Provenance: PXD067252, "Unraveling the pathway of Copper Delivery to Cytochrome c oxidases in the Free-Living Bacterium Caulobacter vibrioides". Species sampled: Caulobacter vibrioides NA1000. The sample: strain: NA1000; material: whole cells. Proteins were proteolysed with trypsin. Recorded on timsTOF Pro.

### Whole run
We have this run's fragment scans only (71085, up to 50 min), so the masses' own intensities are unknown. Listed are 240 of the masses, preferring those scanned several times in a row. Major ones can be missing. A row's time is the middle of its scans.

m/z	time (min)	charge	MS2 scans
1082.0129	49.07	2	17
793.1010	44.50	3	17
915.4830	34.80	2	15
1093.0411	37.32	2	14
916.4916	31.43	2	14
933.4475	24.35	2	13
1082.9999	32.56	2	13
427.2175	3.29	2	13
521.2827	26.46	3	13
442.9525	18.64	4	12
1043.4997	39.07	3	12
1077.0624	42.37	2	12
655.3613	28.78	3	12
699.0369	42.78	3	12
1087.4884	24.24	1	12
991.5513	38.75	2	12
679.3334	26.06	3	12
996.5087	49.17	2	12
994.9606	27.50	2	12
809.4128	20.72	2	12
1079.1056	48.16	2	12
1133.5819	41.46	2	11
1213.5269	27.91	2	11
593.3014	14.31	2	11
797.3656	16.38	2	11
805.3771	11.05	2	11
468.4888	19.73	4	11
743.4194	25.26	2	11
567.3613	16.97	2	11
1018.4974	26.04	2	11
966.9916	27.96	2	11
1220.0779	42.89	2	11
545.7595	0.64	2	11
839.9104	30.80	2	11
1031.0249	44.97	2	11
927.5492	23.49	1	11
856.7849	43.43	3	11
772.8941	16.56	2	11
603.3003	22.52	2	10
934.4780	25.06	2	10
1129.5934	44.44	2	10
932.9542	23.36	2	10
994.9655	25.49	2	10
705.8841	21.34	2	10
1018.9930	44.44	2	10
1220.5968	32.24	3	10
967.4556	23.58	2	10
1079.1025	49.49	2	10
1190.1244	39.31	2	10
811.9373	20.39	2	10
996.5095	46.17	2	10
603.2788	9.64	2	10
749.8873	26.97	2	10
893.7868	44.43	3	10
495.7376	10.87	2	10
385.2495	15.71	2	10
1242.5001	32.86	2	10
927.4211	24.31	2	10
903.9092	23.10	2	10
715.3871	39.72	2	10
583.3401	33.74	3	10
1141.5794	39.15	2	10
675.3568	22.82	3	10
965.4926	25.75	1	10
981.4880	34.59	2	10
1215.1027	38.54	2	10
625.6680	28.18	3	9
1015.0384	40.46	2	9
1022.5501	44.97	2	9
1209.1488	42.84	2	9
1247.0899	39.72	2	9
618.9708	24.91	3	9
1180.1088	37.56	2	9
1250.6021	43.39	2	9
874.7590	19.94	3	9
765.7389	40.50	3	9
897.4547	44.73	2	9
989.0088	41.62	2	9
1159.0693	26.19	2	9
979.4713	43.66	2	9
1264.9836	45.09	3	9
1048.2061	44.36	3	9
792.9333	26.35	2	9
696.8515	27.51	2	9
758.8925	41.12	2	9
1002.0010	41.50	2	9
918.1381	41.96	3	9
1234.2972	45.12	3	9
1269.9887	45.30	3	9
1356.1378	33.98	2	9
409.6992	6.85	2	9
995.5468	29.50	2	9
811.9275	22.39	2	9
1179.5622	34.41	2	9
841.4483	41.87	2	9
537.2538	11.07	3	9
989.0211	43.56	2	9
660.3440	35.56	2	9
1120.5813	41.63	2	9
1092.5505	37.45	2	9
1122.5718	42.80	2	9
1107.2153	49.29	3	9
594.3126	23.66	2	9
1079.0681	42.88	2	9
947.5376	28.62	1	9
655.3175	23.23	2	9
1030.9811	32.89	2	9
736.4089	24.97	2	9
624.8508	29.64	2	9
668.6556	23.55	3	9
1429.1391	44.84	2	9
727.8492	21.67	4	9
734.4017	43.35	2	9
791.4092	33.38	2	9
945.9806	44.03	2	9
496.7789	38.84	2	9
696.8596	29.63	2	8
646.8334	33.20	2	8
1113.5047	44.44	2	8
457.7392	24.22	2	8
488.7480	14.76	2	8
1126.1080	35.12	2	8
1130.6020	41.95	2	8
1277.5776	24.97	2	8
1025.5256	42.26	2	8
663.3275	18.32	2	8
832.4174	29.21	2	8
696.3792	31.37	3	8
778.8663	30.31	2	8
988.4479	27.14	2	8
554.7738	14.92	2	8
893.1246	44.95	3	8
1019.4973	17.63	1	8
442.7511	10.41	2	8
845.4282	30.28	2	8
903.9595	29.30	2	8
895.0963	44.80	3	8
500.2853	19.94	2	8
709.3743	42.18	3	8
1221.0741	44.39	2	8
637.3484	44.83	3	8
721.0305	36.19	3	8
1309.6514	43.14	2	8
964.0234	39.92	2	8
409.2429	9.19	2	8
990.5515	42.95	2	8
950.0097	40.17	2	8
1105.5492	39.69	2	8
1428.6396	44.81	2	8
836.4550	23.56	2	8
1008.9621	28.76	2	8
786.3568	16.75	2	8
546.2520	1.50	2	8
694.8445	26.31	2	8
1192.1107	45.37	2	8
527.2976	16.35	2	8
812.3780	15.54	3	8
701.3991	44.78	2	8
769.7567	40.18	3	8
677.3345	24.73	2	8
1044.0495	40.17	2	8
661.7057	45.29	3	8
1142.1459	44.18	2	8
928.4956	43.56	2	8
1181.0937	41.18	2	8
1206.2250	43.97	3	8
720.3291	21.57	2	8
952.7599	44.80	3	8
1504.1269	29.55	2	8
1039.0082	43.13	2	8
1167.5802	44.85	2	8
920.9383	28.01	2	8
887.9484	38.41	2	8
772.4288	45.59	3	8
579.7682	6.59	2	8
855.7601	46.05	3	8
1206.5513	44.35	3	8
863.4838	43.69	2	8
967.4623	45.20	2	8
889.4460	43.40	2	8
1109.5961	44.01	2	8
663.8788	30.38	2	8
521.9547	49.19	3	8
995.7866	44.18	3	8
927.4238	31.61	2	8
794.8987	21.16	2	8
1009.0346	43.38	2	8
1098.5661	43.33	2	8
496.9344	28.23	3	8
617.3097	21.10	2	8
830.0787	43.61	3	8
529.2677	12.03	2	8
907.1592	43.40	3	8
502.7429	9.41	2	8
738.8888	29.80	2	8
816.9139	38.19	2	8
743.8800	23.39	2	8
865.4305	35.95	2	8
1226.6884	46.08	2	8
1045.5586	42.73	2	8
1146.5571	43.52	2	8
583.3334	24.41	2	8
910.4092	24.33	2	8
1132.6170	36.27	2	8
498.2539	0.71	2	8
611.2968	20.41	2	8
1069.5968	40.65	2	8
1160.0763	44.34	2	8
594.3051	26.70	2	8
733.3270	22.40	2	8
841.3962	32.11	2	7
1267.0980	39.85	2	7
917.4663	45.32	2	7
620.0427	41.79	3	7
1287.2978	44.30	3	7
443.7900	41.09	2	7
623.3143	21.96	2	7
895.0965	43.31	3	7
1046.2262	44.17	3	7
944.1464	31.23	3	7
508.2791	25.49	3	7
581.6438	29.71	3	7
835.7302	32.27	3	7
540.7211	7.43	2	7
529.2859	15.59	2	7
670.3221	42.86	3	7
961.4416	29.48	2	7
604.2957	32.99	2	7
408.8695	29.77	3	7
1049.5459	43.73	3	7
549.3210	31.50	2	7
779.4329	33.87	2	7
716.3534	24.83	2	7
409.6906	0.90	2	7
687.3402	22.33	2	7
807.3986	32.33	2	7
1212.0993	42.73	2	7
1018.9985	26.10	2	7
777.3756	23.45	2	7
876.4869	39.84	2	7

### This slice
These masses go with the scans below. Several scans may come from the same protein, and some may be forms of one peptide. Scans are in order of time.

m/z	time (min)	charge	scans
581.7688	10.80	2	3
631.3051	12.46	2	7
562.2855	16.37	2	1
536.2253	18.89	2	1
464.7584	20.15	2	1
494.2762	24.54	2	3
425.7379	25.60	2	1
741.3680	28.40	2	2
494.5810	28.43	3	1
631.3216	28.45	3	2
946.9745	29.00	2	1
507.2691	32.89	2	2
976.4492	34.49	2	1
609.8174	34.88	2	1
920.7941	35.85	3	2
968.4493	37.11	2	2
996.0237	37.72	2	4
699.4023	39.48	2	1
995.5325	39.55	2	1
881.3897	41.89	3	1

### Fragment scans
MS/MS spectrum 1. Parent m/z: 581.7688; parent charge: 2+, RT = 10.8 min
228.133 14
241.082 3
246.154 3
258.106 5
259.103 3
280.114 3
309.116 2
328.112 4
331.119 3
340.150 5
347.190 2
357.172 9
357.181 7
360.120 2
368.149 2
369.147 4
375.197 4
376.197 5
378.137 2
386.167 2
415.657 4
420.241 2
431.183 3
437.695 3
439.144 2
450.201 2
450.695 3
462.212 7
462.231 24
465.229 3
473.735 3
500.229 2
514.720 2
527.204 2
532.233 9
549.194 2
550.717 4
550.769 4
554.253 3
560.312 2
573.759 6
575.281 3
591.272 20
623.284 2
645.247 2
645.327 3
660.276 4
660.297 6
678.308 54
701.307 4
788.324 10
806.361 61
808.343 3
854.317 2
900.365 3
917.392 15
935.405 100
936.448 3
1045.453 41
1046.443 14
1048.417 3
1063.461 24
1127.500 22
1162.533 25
Peak identities:
b2+	228.133
y2+	246.154
int QE	258.106
b3-NH3+	340.150
b3+	357.181
y3+	375.197
int QEQ	386.167
y4+	462.231
y9++	532.233
b5-H2O+	554.253
y5+	591.272
y6-H2O+	660.297
y6+	678.308
b6+	701.307
y7+	806.361
b8-NH3+	900.365
b8+	917.392
y8+	935.405
y9-H2O+	1045.453
y9-NH3+	1046.443
y9+	1063.461
p+	1162.533
Sequences that fit: {"VQEQSESEAR": 0.99}
From: Energy-dependent translational throttle protein EttA (ettA, A0A0H3CA59)

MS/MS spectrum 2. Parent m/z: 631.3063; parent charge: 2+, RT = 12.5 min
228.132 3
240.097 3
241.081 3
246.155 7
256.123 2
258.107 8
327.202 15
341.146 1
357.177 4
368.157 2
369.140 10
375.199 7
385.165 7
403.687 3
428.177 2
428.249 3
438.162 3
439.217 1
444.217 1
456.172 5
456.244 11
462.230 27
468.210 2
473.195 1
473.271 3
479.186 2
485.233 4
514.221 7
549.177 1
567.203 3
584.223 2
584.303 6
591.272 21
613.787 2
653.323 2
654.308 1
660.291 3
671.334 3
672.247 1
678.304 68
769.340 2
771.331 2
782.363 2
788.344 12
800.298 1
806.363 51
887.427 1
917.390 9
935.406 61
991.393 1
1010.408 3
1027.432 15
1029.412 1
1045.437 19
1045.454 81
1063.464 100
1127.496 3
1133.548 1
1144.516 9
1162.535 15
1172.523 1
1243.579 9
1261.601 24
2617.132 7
Relative to scan 1, the neutral mass is about 99.07 Da heavier. The peaks in common include that scan's y2+, y3+, y4+, y5+, y6+, y7+, y8+ and y9+. Moved by the same mass: that scan's b2+ to 327.202 (b3+ here), b3+ to 456.244 (b4+ here).
Peak identities:
int VQ	228.132
int QE-H2O	240.097
y2+	246.155
int QE	258.107
b3+	327.202
int VQE	357.177
y3+	375.199
y7++	403.687
a4+	428.249
b4-NH3+	439.217
y4-H2O+	444.217
b4+	456.244
y4+	462.230
y8++	468.210
int QEQS	473.195
int VQEQ	485.233
b5+	584.303
y5+	591.272
b6-H2O+	653.323
b6-NH3+	654.308
y6-H2O+	660.291
b6+	671.334
y6+	678.304
b7-H2O+	782.363
y7+	806.363
y8-H2O+	917.390
y8+	935.406
y9-H2O+	1045.454
y9+	1063.464
y10-H2O+	1144.516
y10+	1162.535
p+	1261.601
Sequences that fit: {"VVQEQSESEAR": 0.99}
From: Energy-dependent translational throttle protein EttA (ettA, A0A0H3CA59)

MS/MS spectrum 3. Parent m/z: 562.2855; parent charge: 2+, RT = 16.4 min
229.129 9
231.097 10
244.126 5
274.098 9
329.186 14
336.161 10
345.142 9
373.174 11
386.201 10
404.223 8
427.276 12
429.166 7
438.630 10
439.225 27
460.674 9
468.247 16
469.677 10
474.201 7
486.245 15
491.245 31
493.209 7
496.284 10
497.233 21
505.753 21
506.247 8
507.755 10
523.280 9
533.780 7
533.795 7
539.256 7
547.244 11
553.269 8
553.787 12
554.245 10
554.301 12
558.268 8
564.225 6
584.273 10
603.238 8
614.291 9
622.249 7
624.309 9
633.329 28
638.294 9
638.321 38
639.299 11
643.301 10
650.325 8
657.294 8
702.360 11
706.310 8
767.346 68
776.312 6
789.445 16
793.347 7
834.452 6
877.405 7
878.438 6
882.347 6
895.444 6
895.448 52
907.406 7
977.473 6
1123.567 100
Peak identities:
y3-H2O+	329.186
int SGEA	345.142
int DKE	373.174
y4-H2O+	386.201
y4+	404.223
y8-H2O++	439.225
b4-H2O+	468.247
y5+	491.245
y9-NH3++	497.233
y9++	505.753
p-H2O++	553.269
p-NH3++	553.787
b5+	633.329
y6+	638.321
b6-H2O+	702.360
y7+	767.346
y8-NH3+	878.438
y8+	895.448
b9+	977.473
p+	1123.567
Sequences that fit: {"LDKEFSGEAK": 0.99}
From: Energy-dependent translational throttle protein EttA (ettA, A0A0H3CA59)

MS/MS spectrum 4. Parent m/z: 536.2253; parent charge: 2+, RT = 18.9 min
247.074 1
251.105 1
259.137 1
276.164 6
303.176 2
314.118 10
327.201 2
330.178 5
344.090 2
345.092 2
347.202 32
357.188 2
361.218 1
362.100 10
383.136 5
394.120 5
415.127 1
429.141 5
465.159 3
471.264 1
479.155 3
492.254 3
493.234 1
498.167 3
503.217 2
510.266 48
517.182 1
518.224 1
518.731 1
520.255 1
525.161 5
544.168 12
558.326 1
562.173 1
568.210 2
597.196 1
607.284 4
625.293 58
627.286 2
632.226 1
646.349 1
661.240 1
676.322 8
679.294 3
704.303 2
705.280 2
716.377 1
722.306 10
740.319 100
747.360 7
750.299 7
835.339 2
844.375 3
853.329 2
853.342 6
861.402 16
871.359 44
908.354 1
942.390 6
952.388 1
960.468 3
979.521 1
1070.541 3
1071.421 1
Peak identities:
int MD	247.074
y2-NH3+	259.137
y2+	276.164
b3-H2O+	314.118
y3-NH3+	330.178
y3+	347.202
int MDD	362.100
int DDY	394.120
b4-H2O+	429.141
int DDYA	465.159
y4-H2O+	492.254
y4-NH3+	493.234
y4+	510.266
int MDDY	525.161
b5-H2O+	544.168
y5-H2O+	607.284
y5+	625.293
y6-H2O+	722.306
y6+	740.319
y7-H2O+	853.342
y7+	871.359
y8+	942.390
Sequences that fit: {"EAMDDYATR": 0.99}
From: Acetyl-CoA acetyltransferase (CCNA_00938, A0A0H3C4Z7)

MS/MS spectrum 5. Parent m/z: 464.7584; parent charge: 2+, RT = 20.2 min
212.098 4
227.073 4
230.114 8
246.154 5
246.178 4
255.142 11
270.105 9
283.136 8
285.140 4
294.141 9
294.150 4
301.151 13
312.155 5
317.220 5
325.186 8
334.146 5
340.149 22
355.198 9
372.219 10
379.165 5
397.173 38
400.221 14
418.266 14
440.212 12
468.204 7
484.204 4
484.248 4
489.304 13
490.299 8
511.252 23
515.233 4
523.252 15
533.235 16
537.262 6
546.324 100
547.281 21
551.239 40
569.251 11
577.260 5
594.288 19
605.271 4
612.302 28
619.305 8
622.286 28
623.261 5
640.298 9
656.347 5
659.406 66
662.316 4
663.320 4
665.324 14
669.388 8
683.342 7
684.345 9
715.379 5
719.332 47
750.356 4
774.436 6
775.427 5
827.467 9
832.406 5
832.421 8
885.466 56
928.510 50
Peak identities:
int GAT	230.114
y2+	246.178
b3+	270.105
int GATA	301.151
int T(-h2o)DL	312.155
y3+	317.220
y4+	418.266
b5+	440.212
y5+	489.304
b6+	511.252
y6+	546.324
b7-H2O+	594.288
b7+	612.302
y7+	659.406
b8-H2O+	665.324
b8+	683.342
y8+	774.436
p+	928.510
Sequences that fit: {"AT(-h2o)DLGATAVK": 0.85}
From: Acetyl-CoA acetyltransferase (CCNA_00938, A0A0H3C4Z7)

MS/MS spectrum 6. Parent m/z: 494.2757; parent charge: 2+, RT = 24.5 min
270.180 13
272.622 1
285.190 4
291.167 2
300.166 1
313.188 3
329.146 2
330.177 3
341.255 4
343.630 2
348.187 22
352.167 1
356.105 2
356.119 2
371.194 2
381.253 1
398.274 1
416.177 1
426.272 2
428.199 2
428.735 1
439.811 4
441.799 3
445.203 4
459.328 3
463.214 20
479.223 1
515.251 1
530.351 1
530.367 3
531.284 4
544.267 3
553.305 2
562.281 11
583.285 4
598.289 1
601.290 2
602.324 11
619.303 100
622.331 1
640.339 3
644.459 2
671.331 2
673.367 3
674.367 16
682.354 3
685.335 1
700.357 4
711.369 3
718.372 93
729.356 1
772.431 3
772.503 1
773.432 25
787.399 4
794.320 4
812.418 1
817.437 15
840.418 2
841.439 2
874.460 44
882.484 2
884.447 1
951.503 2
Peak identities:
b3+	270.180
y3+	291.167
int GVVG	313.188
int GVN(deam)G	329.146
y4-H2O+	330.177
y4+	348.187
int VGVN(deam)	371.194
a5+	398.274
b5+	426.272
y5-H2O+	445.203
y5+	463.214
y6-H2O+	544.267
y6+	562.281
y7-H2O+	601.290
y7+	619.303
y8-H2O+	700.357
y8+	718.372
y9+	817.437
b10+	841.439
y10+	874.460
Sequences that fit: {"IGVVGVN(deam)GSGK": 0.99}
From: Energy-dependent translational throttle protein EttA (ettA, A0A0H3CA59)

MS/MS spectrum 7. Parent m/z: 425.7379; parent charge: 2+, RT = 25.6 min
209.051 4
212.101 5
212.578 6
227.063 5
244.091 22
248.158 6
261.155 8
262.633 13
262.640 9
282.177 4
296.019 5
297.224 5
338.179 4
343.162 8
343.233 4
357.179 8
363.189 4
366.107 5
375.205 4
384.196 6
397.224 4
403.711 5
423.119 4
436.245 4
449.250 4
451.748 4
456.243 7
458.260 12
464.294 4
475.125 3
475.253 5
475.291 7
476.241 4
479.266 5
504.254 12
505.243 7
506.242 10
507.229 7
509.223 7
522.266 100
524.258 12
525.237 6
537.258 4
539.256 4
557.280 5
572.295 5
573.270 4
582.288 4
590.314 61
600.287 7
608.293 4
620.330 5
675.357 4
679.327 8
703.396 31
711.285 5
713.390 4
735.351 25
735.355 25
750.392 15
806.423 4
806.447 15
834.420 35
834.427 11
Peak identities:
y2+	248.158
int DQV	343.162
int LDQ	357.179
int LDQV	456.243
y4-NH3+	458.260
y4+	475.291
b4+	504.254
y5-H2O+	572.295
y5+	590.314
y6+	703.396
Sequences that fit: {"FLDQVTK": 0.99}
From: Energy-dependent translational throttle protein EttA (ettA, A0A0H3CA59)

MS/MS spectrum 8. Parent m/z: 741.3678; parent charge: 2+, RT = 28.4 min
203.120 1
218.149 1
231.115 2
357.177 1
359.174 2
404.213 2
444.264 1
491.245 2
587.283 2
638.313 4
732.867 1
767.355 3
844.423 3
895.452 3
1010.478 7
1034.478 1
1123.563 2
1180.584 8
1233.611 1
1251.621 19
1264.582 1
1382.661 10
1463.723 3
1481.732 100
Compared with scan 3, the neutral mass is about 358.16 Da heavier. Recurring here: scan 3's y4+, y5+, y6+, y7+ and y8+.
Peak identities:
a2+	203.120
y2+	218.149
b2+	231.115
int AGLD	357.177
b4+	359.174
y4+	404.213
y5+	491.245
b6+	587.283
y6+	638.313
y7+	767.355
b8+	844.423
y8+	895.452
y9+	1010.478
y10+	1123.563
y11+	1180.584
y12-H2O+	1233.611
y12+	1251.621
b12+	1264.582
y13+	1382.661
p+	1481.732
Sequences that fit: {"VMAGLDKEFSGEAK": 0.99}
From: Energy-dependent translational throttle protein EttA (ettA, A0A0H3CA59)

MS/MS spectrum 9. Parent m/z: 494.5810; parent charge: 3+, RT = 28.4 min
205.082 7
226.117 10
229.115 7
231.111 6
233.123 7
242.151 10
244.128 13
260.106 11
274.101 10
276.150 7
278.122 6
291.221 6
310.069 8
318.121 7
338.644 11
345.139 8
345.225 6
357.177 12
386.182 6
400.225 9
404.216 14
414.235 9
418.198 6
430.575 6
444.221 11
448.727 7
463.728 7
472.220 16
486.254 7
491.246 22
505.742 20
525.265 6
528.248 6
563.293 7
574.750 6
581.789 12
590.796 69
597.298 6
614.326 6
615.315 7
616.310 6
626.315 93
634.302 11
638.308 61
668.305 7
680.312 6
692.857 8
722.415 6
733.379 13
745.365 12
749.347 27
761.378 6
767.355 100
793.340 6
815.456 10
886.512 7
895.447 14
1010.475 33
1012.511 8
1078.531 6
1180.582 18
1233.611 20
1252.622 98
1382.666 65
The same neutral mass as scan 8, in a different charge state and at about the same time. Shared peaks include scan 8's y4+, y5+, y6+, y7+, y8+, y9+, y11+ and y13+.
Peak identities:
int AGL	242.151
int DK	244.128
int MAG	260.106
int SGE	274.101
int SGEA	345.139
int AGLD	357.177
y4+	404.216
int GLDK	414.235
int LDKE	486.254
y5+	491.246
y9++	505.742
y11-H2O++	581.789
y11++	590.796
y12++	626.315
y6+	638.308
b13++	668.305
y7-H2O+	749.347
y7+	767.355
y8+	895.447
y9+	1010.475
b10+	1078.531
y11+	1180.582
y12-H2O+	1233.611
y13+	1382.666
Sequences that fit: {"VMAGLDKEFSGEAK": 0.99}
From: Energy-dependent translational throttle protein EttA (ettA, A0A0H3CA59)

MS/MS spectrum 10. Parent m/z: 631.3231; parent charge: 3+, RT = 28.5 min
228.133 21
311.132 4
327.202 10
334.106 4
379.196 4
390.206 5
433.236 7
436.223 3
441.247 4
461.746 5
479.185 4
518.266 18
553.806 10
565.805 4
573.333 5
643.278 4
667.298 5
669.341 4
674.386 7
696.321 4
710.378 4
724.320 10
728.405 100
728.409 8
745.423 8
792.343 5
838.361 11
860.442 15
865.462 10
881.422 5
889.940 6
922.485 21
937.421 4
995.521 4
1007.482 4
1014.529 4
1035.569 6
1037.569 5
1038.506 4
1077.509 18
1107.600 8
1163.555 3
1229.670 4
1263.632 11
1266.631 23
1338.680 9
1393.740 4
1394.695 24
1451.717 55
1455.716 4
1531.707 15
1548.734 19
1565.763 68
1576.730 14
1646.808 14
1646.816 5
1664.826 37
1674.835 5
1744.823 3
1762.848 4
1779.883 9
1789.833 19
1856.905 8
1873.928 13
Peak identities:
b2+	228.133
b3+	327.202
y4+	390.206
y9++	433.236
b4+	441.247
y10++	461.746
y6+	518.266
y12++	553.806
y14++	669.341
y8+	728.405
y9+	865.462
y19-NH3++	881.422
y19++	889.940
y10+	922.485
y11+	1035.569
y13+	1266.631
y15+	1394.695
y16+	1451.717
y17-NH3+	1548.734
y17+	1565.763
b18+	1646.808
y18-H2O+	1646.816
y18+	1664.826
Sequences that fit: {"LNVNGGAC(cam)ALGHPIGASGAR": 0.99}
From: Acetyl-CoA acetyltransferase (CCNA_00938, A0A0H3C4Z7)

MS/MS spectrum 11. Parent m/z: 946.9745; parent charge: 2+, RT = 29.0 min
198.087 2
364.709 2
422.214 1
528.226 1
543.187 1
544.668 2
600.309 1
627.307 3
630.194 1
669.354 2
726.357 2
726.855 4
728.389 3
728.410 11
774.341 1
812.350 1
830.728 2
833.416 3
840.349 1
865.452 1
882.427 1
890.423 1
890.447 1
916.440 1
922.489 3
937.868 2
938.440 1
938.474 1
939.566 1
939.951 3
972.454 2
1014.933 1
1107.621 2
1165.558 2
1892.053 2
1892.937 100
Against scan 10, this peptide measures about 0.99 Da heavier. Shared peaks include that scan's y8+, y9+, y10+ and y14++. Shifted by that mass, divided by the ion's charge: scan 10's y19++ to 890.423.
Peak identities:
b7+	627.307
y14++	669.354
y16++	726.357
y8+	728.410
y18++	833.416
y9+	865.452
y19++	890.423
y10+	922.489
p-NH3++	938.474
b12+	1165.558
p+	1892.937
Sequences that fit: {"LNVN(deam)GGAC(cam)ALGHPIGASGAR": 0.85}
From: Acetyl-CoA acetyltransferase (CCNA_00938, A0A0H3C4Z7)

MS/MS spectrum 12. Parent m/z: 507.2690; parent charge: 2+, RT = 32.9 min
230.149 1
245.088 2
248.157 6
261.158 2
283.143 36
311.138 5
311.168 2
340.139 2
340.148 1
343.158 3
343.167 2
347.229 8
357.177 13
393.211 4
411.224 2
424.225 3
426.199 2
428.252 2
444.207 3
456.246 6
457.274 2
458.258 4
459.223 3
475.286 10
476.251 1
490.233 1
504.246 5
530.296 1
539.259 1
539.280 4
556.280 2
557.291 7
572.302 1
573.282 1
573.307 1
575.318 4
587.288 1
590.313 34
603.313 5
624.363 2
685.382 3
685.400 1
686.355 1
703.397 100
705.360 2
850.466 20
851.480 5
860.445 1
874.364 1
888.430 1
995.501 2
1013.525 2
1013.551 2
Compared with scan 7, this peptide measures about 163.06 Da heavier. The peaks in common include scan 7's y2+, y4+, y5+ and y6+.
Peak identities:
y2-H2O+	230.149
y2+	248.157
int FL	261.158
a2+	283.143
b2+	311.138
int DQV	343.158
y3+	347.229
int LDQ	357.177
b3+	424.225
int DQVT	444.207
int LDQV	456.246
y4-H2O+	457.274
y4-NH3+	458.258
y4+	475.286
int FLDQ	504.246
y5-H2O+	572.302
y5-NH3+	573.282
y5+	590.313
y6-H2O+	685.382
y6+	703.397
y7+	850.466
p+	1013.525
Sequences that fit: {"YFLDQVTK": 0.99}
From: Energy-dependent translational throttle protein EttA (ettA, A0A0H3CA59)

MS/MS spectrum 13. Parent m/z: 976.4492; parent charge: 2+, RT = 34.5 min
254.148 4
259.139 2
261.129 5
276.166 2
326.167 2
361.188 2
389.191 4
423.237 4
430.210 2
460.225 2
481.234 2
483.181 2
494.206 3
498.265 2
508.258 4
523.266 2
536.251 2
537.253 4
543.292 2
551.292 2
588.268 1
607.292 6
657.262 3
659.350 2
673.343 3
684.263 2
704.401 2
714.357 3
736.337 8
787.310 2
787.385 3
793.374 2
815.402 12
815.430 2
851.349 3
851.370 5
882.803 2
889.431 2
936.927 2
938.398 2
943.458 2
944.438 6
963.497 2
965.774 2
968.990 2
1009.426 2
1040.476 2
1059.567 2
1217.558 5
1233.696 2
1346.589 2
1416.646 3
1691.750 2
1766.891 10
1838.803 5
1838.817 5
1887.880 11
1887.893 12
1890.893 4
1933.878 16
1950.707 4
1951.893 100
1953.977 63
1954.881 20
Peak identities:
b3-CH4SO+	254.148
y2-NH3+	259.139
b2+	261.129
y2+	276.166
a4+	361.188
b4+	389.191
y3+	423.237
a5+	508.258
b5+	536.251
b6-CH4SO+	543.292
y4+	551.292
b6+	607.292
y5+	714.357
b7+	736.337
y6+	815.402
b8+	851.370
b9+	938.398
y7+	943.458
b10+	1009.426
y12+	1416.646
y15+	1691.750
y16+	1838.803
p+	1951.893
Sequences that fit: {"LM(ox)GAFAEDSAQTYQFTR": 0.99}
From: Acetyl-CoA acetyltransferase (CCNA_00938, A0A0H3C4Z7)

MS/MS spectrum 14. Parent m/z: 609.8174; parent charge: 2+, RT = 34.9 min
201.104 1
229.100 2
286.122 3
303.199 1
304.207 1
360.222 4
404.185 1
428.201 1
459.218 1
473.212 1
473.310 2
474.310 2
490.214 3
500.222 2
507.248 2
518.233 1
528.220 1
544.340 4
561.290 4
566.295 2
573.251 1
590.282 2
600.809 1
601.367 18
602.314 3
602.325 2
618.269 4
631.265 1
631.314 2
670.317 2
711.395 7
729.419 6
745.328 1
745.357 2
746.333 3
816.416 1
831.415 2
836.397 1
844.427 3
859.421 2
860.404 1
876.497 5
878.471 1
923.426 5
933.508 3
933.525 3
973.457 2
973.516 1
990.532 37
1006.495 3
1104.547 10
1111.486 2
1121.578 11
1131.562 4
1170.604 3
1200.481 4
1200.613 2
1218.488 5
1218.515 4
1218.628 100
Peak identities:
a2+	201.104
b2+	229.100
b3+	286.122
y3+	303.199
y4+	360.222
y5+	473.310
b5+	490.214
y6+	544.340
y12++	561.290
p-H2O++	600.809
y7+	601.367
b6+	618.269
y8+	729.419
b8+	746.333
a9+	831.415
b9+	859.421
y9+	876.497
y10+	933.508
b11+	973.457
y11-NH3+	973.516
y11+	990.532
y12-NH3+	1104.547
y12+	1121.578
p+	1218.628
Sequences that fit: {"PMGGFQGALGGVK": 0.99}
From: Acetyl-CoA acetyltransferase (CCNA_00938, A0A0H3C4Z7)

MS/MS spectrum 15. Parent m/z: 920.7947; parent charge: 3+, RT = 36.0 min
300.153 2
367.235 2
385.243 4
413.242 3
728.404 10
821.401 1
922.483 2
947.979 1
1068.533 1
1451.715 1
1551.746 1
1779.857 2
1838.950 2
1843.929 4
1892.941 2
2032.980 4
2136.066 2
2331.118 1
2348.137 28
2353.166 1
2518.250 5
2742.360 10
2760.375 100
Compared with scan 11, the neutral mass is about 867.43 Da heavier. Shared peaks include scan 11's y8+ and y10+. Shifted by that mass: scan 11's b12+ to 2032.980 (b20+ here).
Peak identities:
b3+	300.153
a4+	385.243
b4+	413.242
y8+	728.404
y10+	922.483
y22++	1068.533
y16+	1451.715
y19+	1779.857
y20+	1892.941
b20+	2032.980
y22+	2136.066
y24-NH3+	2331.118
y24+	2348.137
b24-H2O+	2353.166
y26+	2518.250
p+	2760.375
Sequences that fit: {"ELGIPDDKLNVN(deam)GGAC(cam)ALGHPIGASGAR": 0.70, "ELGIPDDKLN(deam)VNGGAC(cam)ALGHPIGASGAR": 0.15}
From: Acetyl-CoA acetyltransferase (CCNA_00938, A0A0H3C4Z7)

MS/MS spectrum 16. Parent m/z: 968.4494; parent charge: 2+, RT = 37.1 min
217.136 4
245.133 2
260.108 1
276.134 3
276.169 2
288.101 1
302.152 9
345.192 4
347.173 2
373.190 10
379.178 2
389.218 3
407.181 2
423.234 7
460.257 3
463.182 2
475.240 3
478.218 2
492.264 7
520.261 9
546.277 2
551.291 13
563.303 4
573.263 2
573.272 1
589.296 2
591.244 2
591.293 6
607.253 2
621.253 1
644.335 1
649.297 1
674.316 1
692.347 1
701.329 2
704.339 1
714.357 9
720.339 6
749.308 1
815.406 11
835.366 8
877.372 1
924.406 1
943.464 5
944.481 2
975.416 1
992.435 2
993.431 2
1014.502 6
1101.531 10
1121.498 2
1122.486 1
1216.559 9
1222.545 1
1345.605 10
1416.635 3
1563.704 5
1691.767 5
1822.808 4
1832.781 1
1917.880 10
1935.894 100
Against scan 13, the neutral mass is about 16.00 Da lighter. Recurring here: that scan's y2+, y3+, y4+, y5+, y6+, y7+, y12+ and y15+. Moved by the same mass: that scan's b2+ to 245.133, b4+ to 373.190, b5+ to 520.261, b6+ to 591.293, b7+ to 720.339.
Peak identities:
a2+	217.136
b2+	245.133
int MGA	260.108
int QF	276.134
y2+	276.169
b3+	302.152
int GAFA	347.173
b4+	373.190
y3+	423.234
int FAED	463.182
a5+	492.264
b5+	520.261
y4+	551.291
a6+	563.303
b6+	591.293
a7+	692.347
y5+	714.357
b7+	720.339
y6+	815.406
b8+	835.366
y7+	943.464
b10-H2O+	975.416
b10+	993.431
y8+	1014.502
y9+	1101.531
b11+	1121.498
y10+	1216.559
b12+	1222.545
y11+	1345.605
y12+	1416.635
y13+	1563.704
y15+	1691.767
y16+	1822.808
p+	1935.894
Sequences that fit: {"LMGAFAEDSAQTYQFTR": 0.99}
From: Acetyl-CoA acetyltransferase (CCNA_00938, A0A0H3C4Z7)

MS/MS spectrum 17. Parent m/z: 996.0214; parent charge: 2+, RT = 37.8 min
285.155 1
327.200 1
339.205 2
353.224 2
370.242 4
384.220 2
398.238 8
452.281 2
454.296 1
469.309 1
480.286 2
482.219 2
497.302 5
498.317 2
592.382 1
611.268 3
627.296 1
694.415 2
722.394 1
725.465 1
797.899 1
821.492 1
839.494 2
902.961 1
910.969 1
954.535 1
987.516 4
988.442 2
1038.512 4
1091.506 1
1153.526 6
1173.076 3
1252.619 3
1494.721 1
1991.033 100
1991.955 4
Peak identities:
b3+	285.155
int NLV	327.200
a4+	370.242
int GNLV	384.220
b4+	398.238
a5+	469.309
b5-NH3+	480.286
y4+	482.219
b5+	497.302
b6-H2O+	592.382
y5+	611.268
b7-NH3+	722.394
b8-NH3+	821.492
y16++	910.969
p-NH3++	987.516
y9+	1038.512
y10+	1153.526
y11+	1252.619
y13+	1494.721
p+	1991.033
Sequences that fit: {"LGNLVLEVN(deam)GLEKEYGDK": 0.98}
From: Energy-dependent translational throttle protein EttA (ettA, A0A0H3CA59)

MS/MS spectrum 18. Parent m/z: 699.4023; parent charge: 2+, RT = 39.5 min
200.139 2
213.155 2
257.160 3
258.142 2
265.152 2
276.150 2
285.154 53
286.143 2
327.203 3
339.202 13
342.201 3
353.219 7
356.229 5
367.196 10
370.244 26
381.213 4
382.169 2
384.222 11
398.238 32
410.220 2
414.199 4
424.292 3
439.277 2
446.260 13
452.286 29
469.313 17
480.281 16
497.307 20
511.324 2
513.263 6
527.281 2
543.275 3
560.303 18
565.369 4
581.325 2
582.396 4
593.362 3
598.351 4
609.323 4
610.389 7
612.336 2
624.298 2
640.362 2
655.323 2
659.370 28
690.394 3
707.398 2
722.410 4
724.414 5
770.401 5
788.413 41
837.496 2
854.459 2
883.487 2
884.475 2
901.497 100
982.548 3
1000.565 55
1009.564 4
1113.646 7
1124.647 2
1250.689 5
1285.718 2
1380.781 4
Relative to scan 17, the neutral mass is about 593.24 Da lighter. Shared peaks include scan 17's b3+, b4+ and b5+. Moved by the same mass: that scan's y11+ to 659.370 (y6+ here), y13+ to 901.497 (y8+ here).
Peak identities:
a3+	257.160
y2-H2O+	258.142
b3+	285.154
int NLV	327.203
int VLE	342.201
a4+	370.244
b4-NH3+	381.213
int GNLV	384.222
b4+	398.238
int NGLE	414.199
y4+	446.260
a5+	469.313
b5-NH3+	480.281
b5+	497.307
y5-NH3+	543.275
y5+	560.303
a6+	582.396
b6-NH3+	593.362
b6+	610.389
y6+	659.370
p-H2O++	690.394
b7-NH3+	722.410
y7-H2O+	770.401
y7+	788.413
y8-H2O+	883.487
y8-NH3+	884.475
y8+	901.497
y9-H2O+	982.548
y9+	1000.565
b10+	1009.564
y10+	1113.646
Sequences that fit: {"LGNLVLEVNGLEK": 0.99}
From: Energy-dependent translational throttle protein EttA (ettA, A0A0H3CA59)

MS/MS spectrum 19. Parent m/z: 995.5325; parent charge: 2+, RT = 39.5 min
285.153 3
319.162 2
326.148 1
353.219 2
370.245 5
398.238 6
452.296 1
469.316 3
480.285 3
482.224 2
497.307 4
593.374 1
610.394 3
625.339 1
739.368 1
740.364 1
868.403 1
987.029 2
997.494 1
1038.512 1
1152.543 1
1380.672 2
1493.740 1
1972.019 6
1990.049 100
Against scan 17, the neutral mass is about 0.98 Da lighter. Recurring here: that scan's b3+, b4+, b5+, y4+ and y9+. Moved by the same mass: scan 17's y10+ to 1152.543, y13+ to 1493.740.
Peak identities:
b3+	285.153
y3+	319.162
a4+	370.245
b4+	398.238
a5+	469.316
b5-NH3+	480.285
y4+	482.224
b5+	497.307
b6-NH3+	593.374
b6+	610.394
y6+	739.368
y7+	868.403
p-NH3++	987.029
y9+	1038.512
y10+	1152.543
y12+	1380.672
y13+	1493.740
p+	1990.049
Sequences that fit: {"LGNLVLEVNGLEKEYGDK": 0.99}
From: Energy-dependent translational throttle protein EttA (ettA, A0A0H3CA59)

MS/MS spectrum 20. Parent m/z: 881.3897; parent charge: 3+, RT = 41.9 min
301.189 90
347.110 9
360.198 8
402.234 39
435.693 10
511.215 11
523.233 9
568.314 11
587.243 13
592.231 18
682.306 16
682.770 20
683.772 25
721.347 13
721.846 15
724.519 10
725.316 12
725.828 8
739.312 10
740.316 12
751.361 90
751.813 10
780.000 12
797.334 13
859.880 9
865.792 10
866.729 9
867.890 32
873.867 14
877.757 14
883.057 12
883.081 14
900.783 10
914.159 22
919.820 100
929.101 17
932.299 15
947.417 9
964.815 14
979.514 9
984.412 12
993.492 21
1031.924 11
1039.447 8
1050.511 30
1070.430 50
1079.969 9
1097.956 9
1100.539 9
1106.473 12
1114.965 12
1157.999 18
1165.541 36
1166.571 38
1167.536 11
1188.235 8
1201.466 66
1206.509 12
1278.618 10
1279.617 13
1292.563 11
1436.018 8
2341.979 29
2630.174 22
Peak identities:
y3+	301.189
y4+	402.234
b10-H2O++	592.231
b6+	682.306
b11++	682.770
y13++	721.347
y13++ 13C	721.846
b12++	739.312
y7+	751.361
y9+	993.492
b18++	1039.447
y10+	1050.511
b9+	1070.430
y11+	1165.541
b10+	1201.466
y12+	1278.618
y12+ 13C	1279.617
b20+	2341.979
Sequences that fit: {"IGHDQMWDSMYLDGLEDAYTPGK": 0.99}
From: Acetyl-CoA acetyltransferase (CCNA_00938, A0A0H3C4Z7)

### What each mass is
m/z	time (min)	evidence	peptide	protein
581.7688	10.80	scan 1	VQEQSESEAR	ettA
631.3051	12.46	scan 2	VVQEQSESEAR	ettA
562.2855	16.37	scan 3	LDKEFSGEAK	ettA
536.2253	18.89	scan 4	EAMDDYATR	Acetyl-CoA acetyltransferase (A0A0H3C4Z7)
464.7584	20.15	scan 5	AT(-h2o)DLGATAVK	Acetyl-CoA acetyltransferase (A0A0H3C4Z7)
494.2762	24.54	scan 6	IGVVGVN(deam)GSGK	ettA
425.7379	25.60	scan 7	FLDQVTK	ettA
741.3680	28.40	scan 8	VMAGLDKEFSGEAK	ettA
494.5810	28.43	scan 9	VMAGLDKEFSGEAK	ettA
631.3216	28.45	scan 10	LNVNGGAC(cam)ALGHPIGASGAR	Acetyl-CoA acetyltransferase (A0A0H3C4Z7)
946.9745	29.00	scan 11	LNVN(deam)GGAC(cam)ALGHPIGASGAR	Acetyl-CoA acetyltransferase (A0A0H3C4Z7)
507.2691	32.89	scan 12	YFLDQVTK	ettA
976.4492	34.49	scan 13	LM(ox)GAFAEDSAQTYQFTR	Acetyl-CoA acetyltransferase (A0A0H3C4Z7)
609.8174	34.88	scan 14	PMGGFQGALGGVK	Acetyl-CoA acetyltransferase (A0A0H3C4Z7)
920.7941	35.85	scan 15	ELGIPDDKLNVN(deam)GGAC(cam)ALGHPIGASGAR (site uncertain)	Acetyl-CoA acetyltransferase (A0A0H3C4Z7)
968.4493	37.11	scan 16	LMGAFAEDSAQTYQFTR	Acetyl-CoA acetyltransferase (A0A0H3C4Z7)
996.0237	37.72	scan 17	LGNLVLEVN(deam)GLEKEYGDK	ettA
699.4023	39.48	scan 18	LGNLVLEVNGLEK	ettA
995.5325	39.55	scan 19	LGNLVLEVNGLEKEYGDK	ettA
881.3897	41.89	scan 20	IGHDQMWDSMYLDGLEDAYTPGK	Acetyl-CoA acetyltransferase (A0A0H3C4Z7)

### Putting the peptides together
- Scans 1, 2, 3, 6, 7, 8, 9, 12, 17, 18 and 19: 9 peptides of Energy-dependent translational throttle protein EttA (ettA, A0A0H3CA59). These scans cover residues 36-46, 52-65, 218-225, 253-263 and 319-336 of its 555 residues.
- Scans 4, 5, 10, 11, 13, 14, 15, 16 and 20: 7 peptides of Acetyl-CoA acetyltransferase (CCNA_00938, A0A0H3C4Z7). These scans cover residues 16-38, 137-185 and 332-359 of its 395 residues.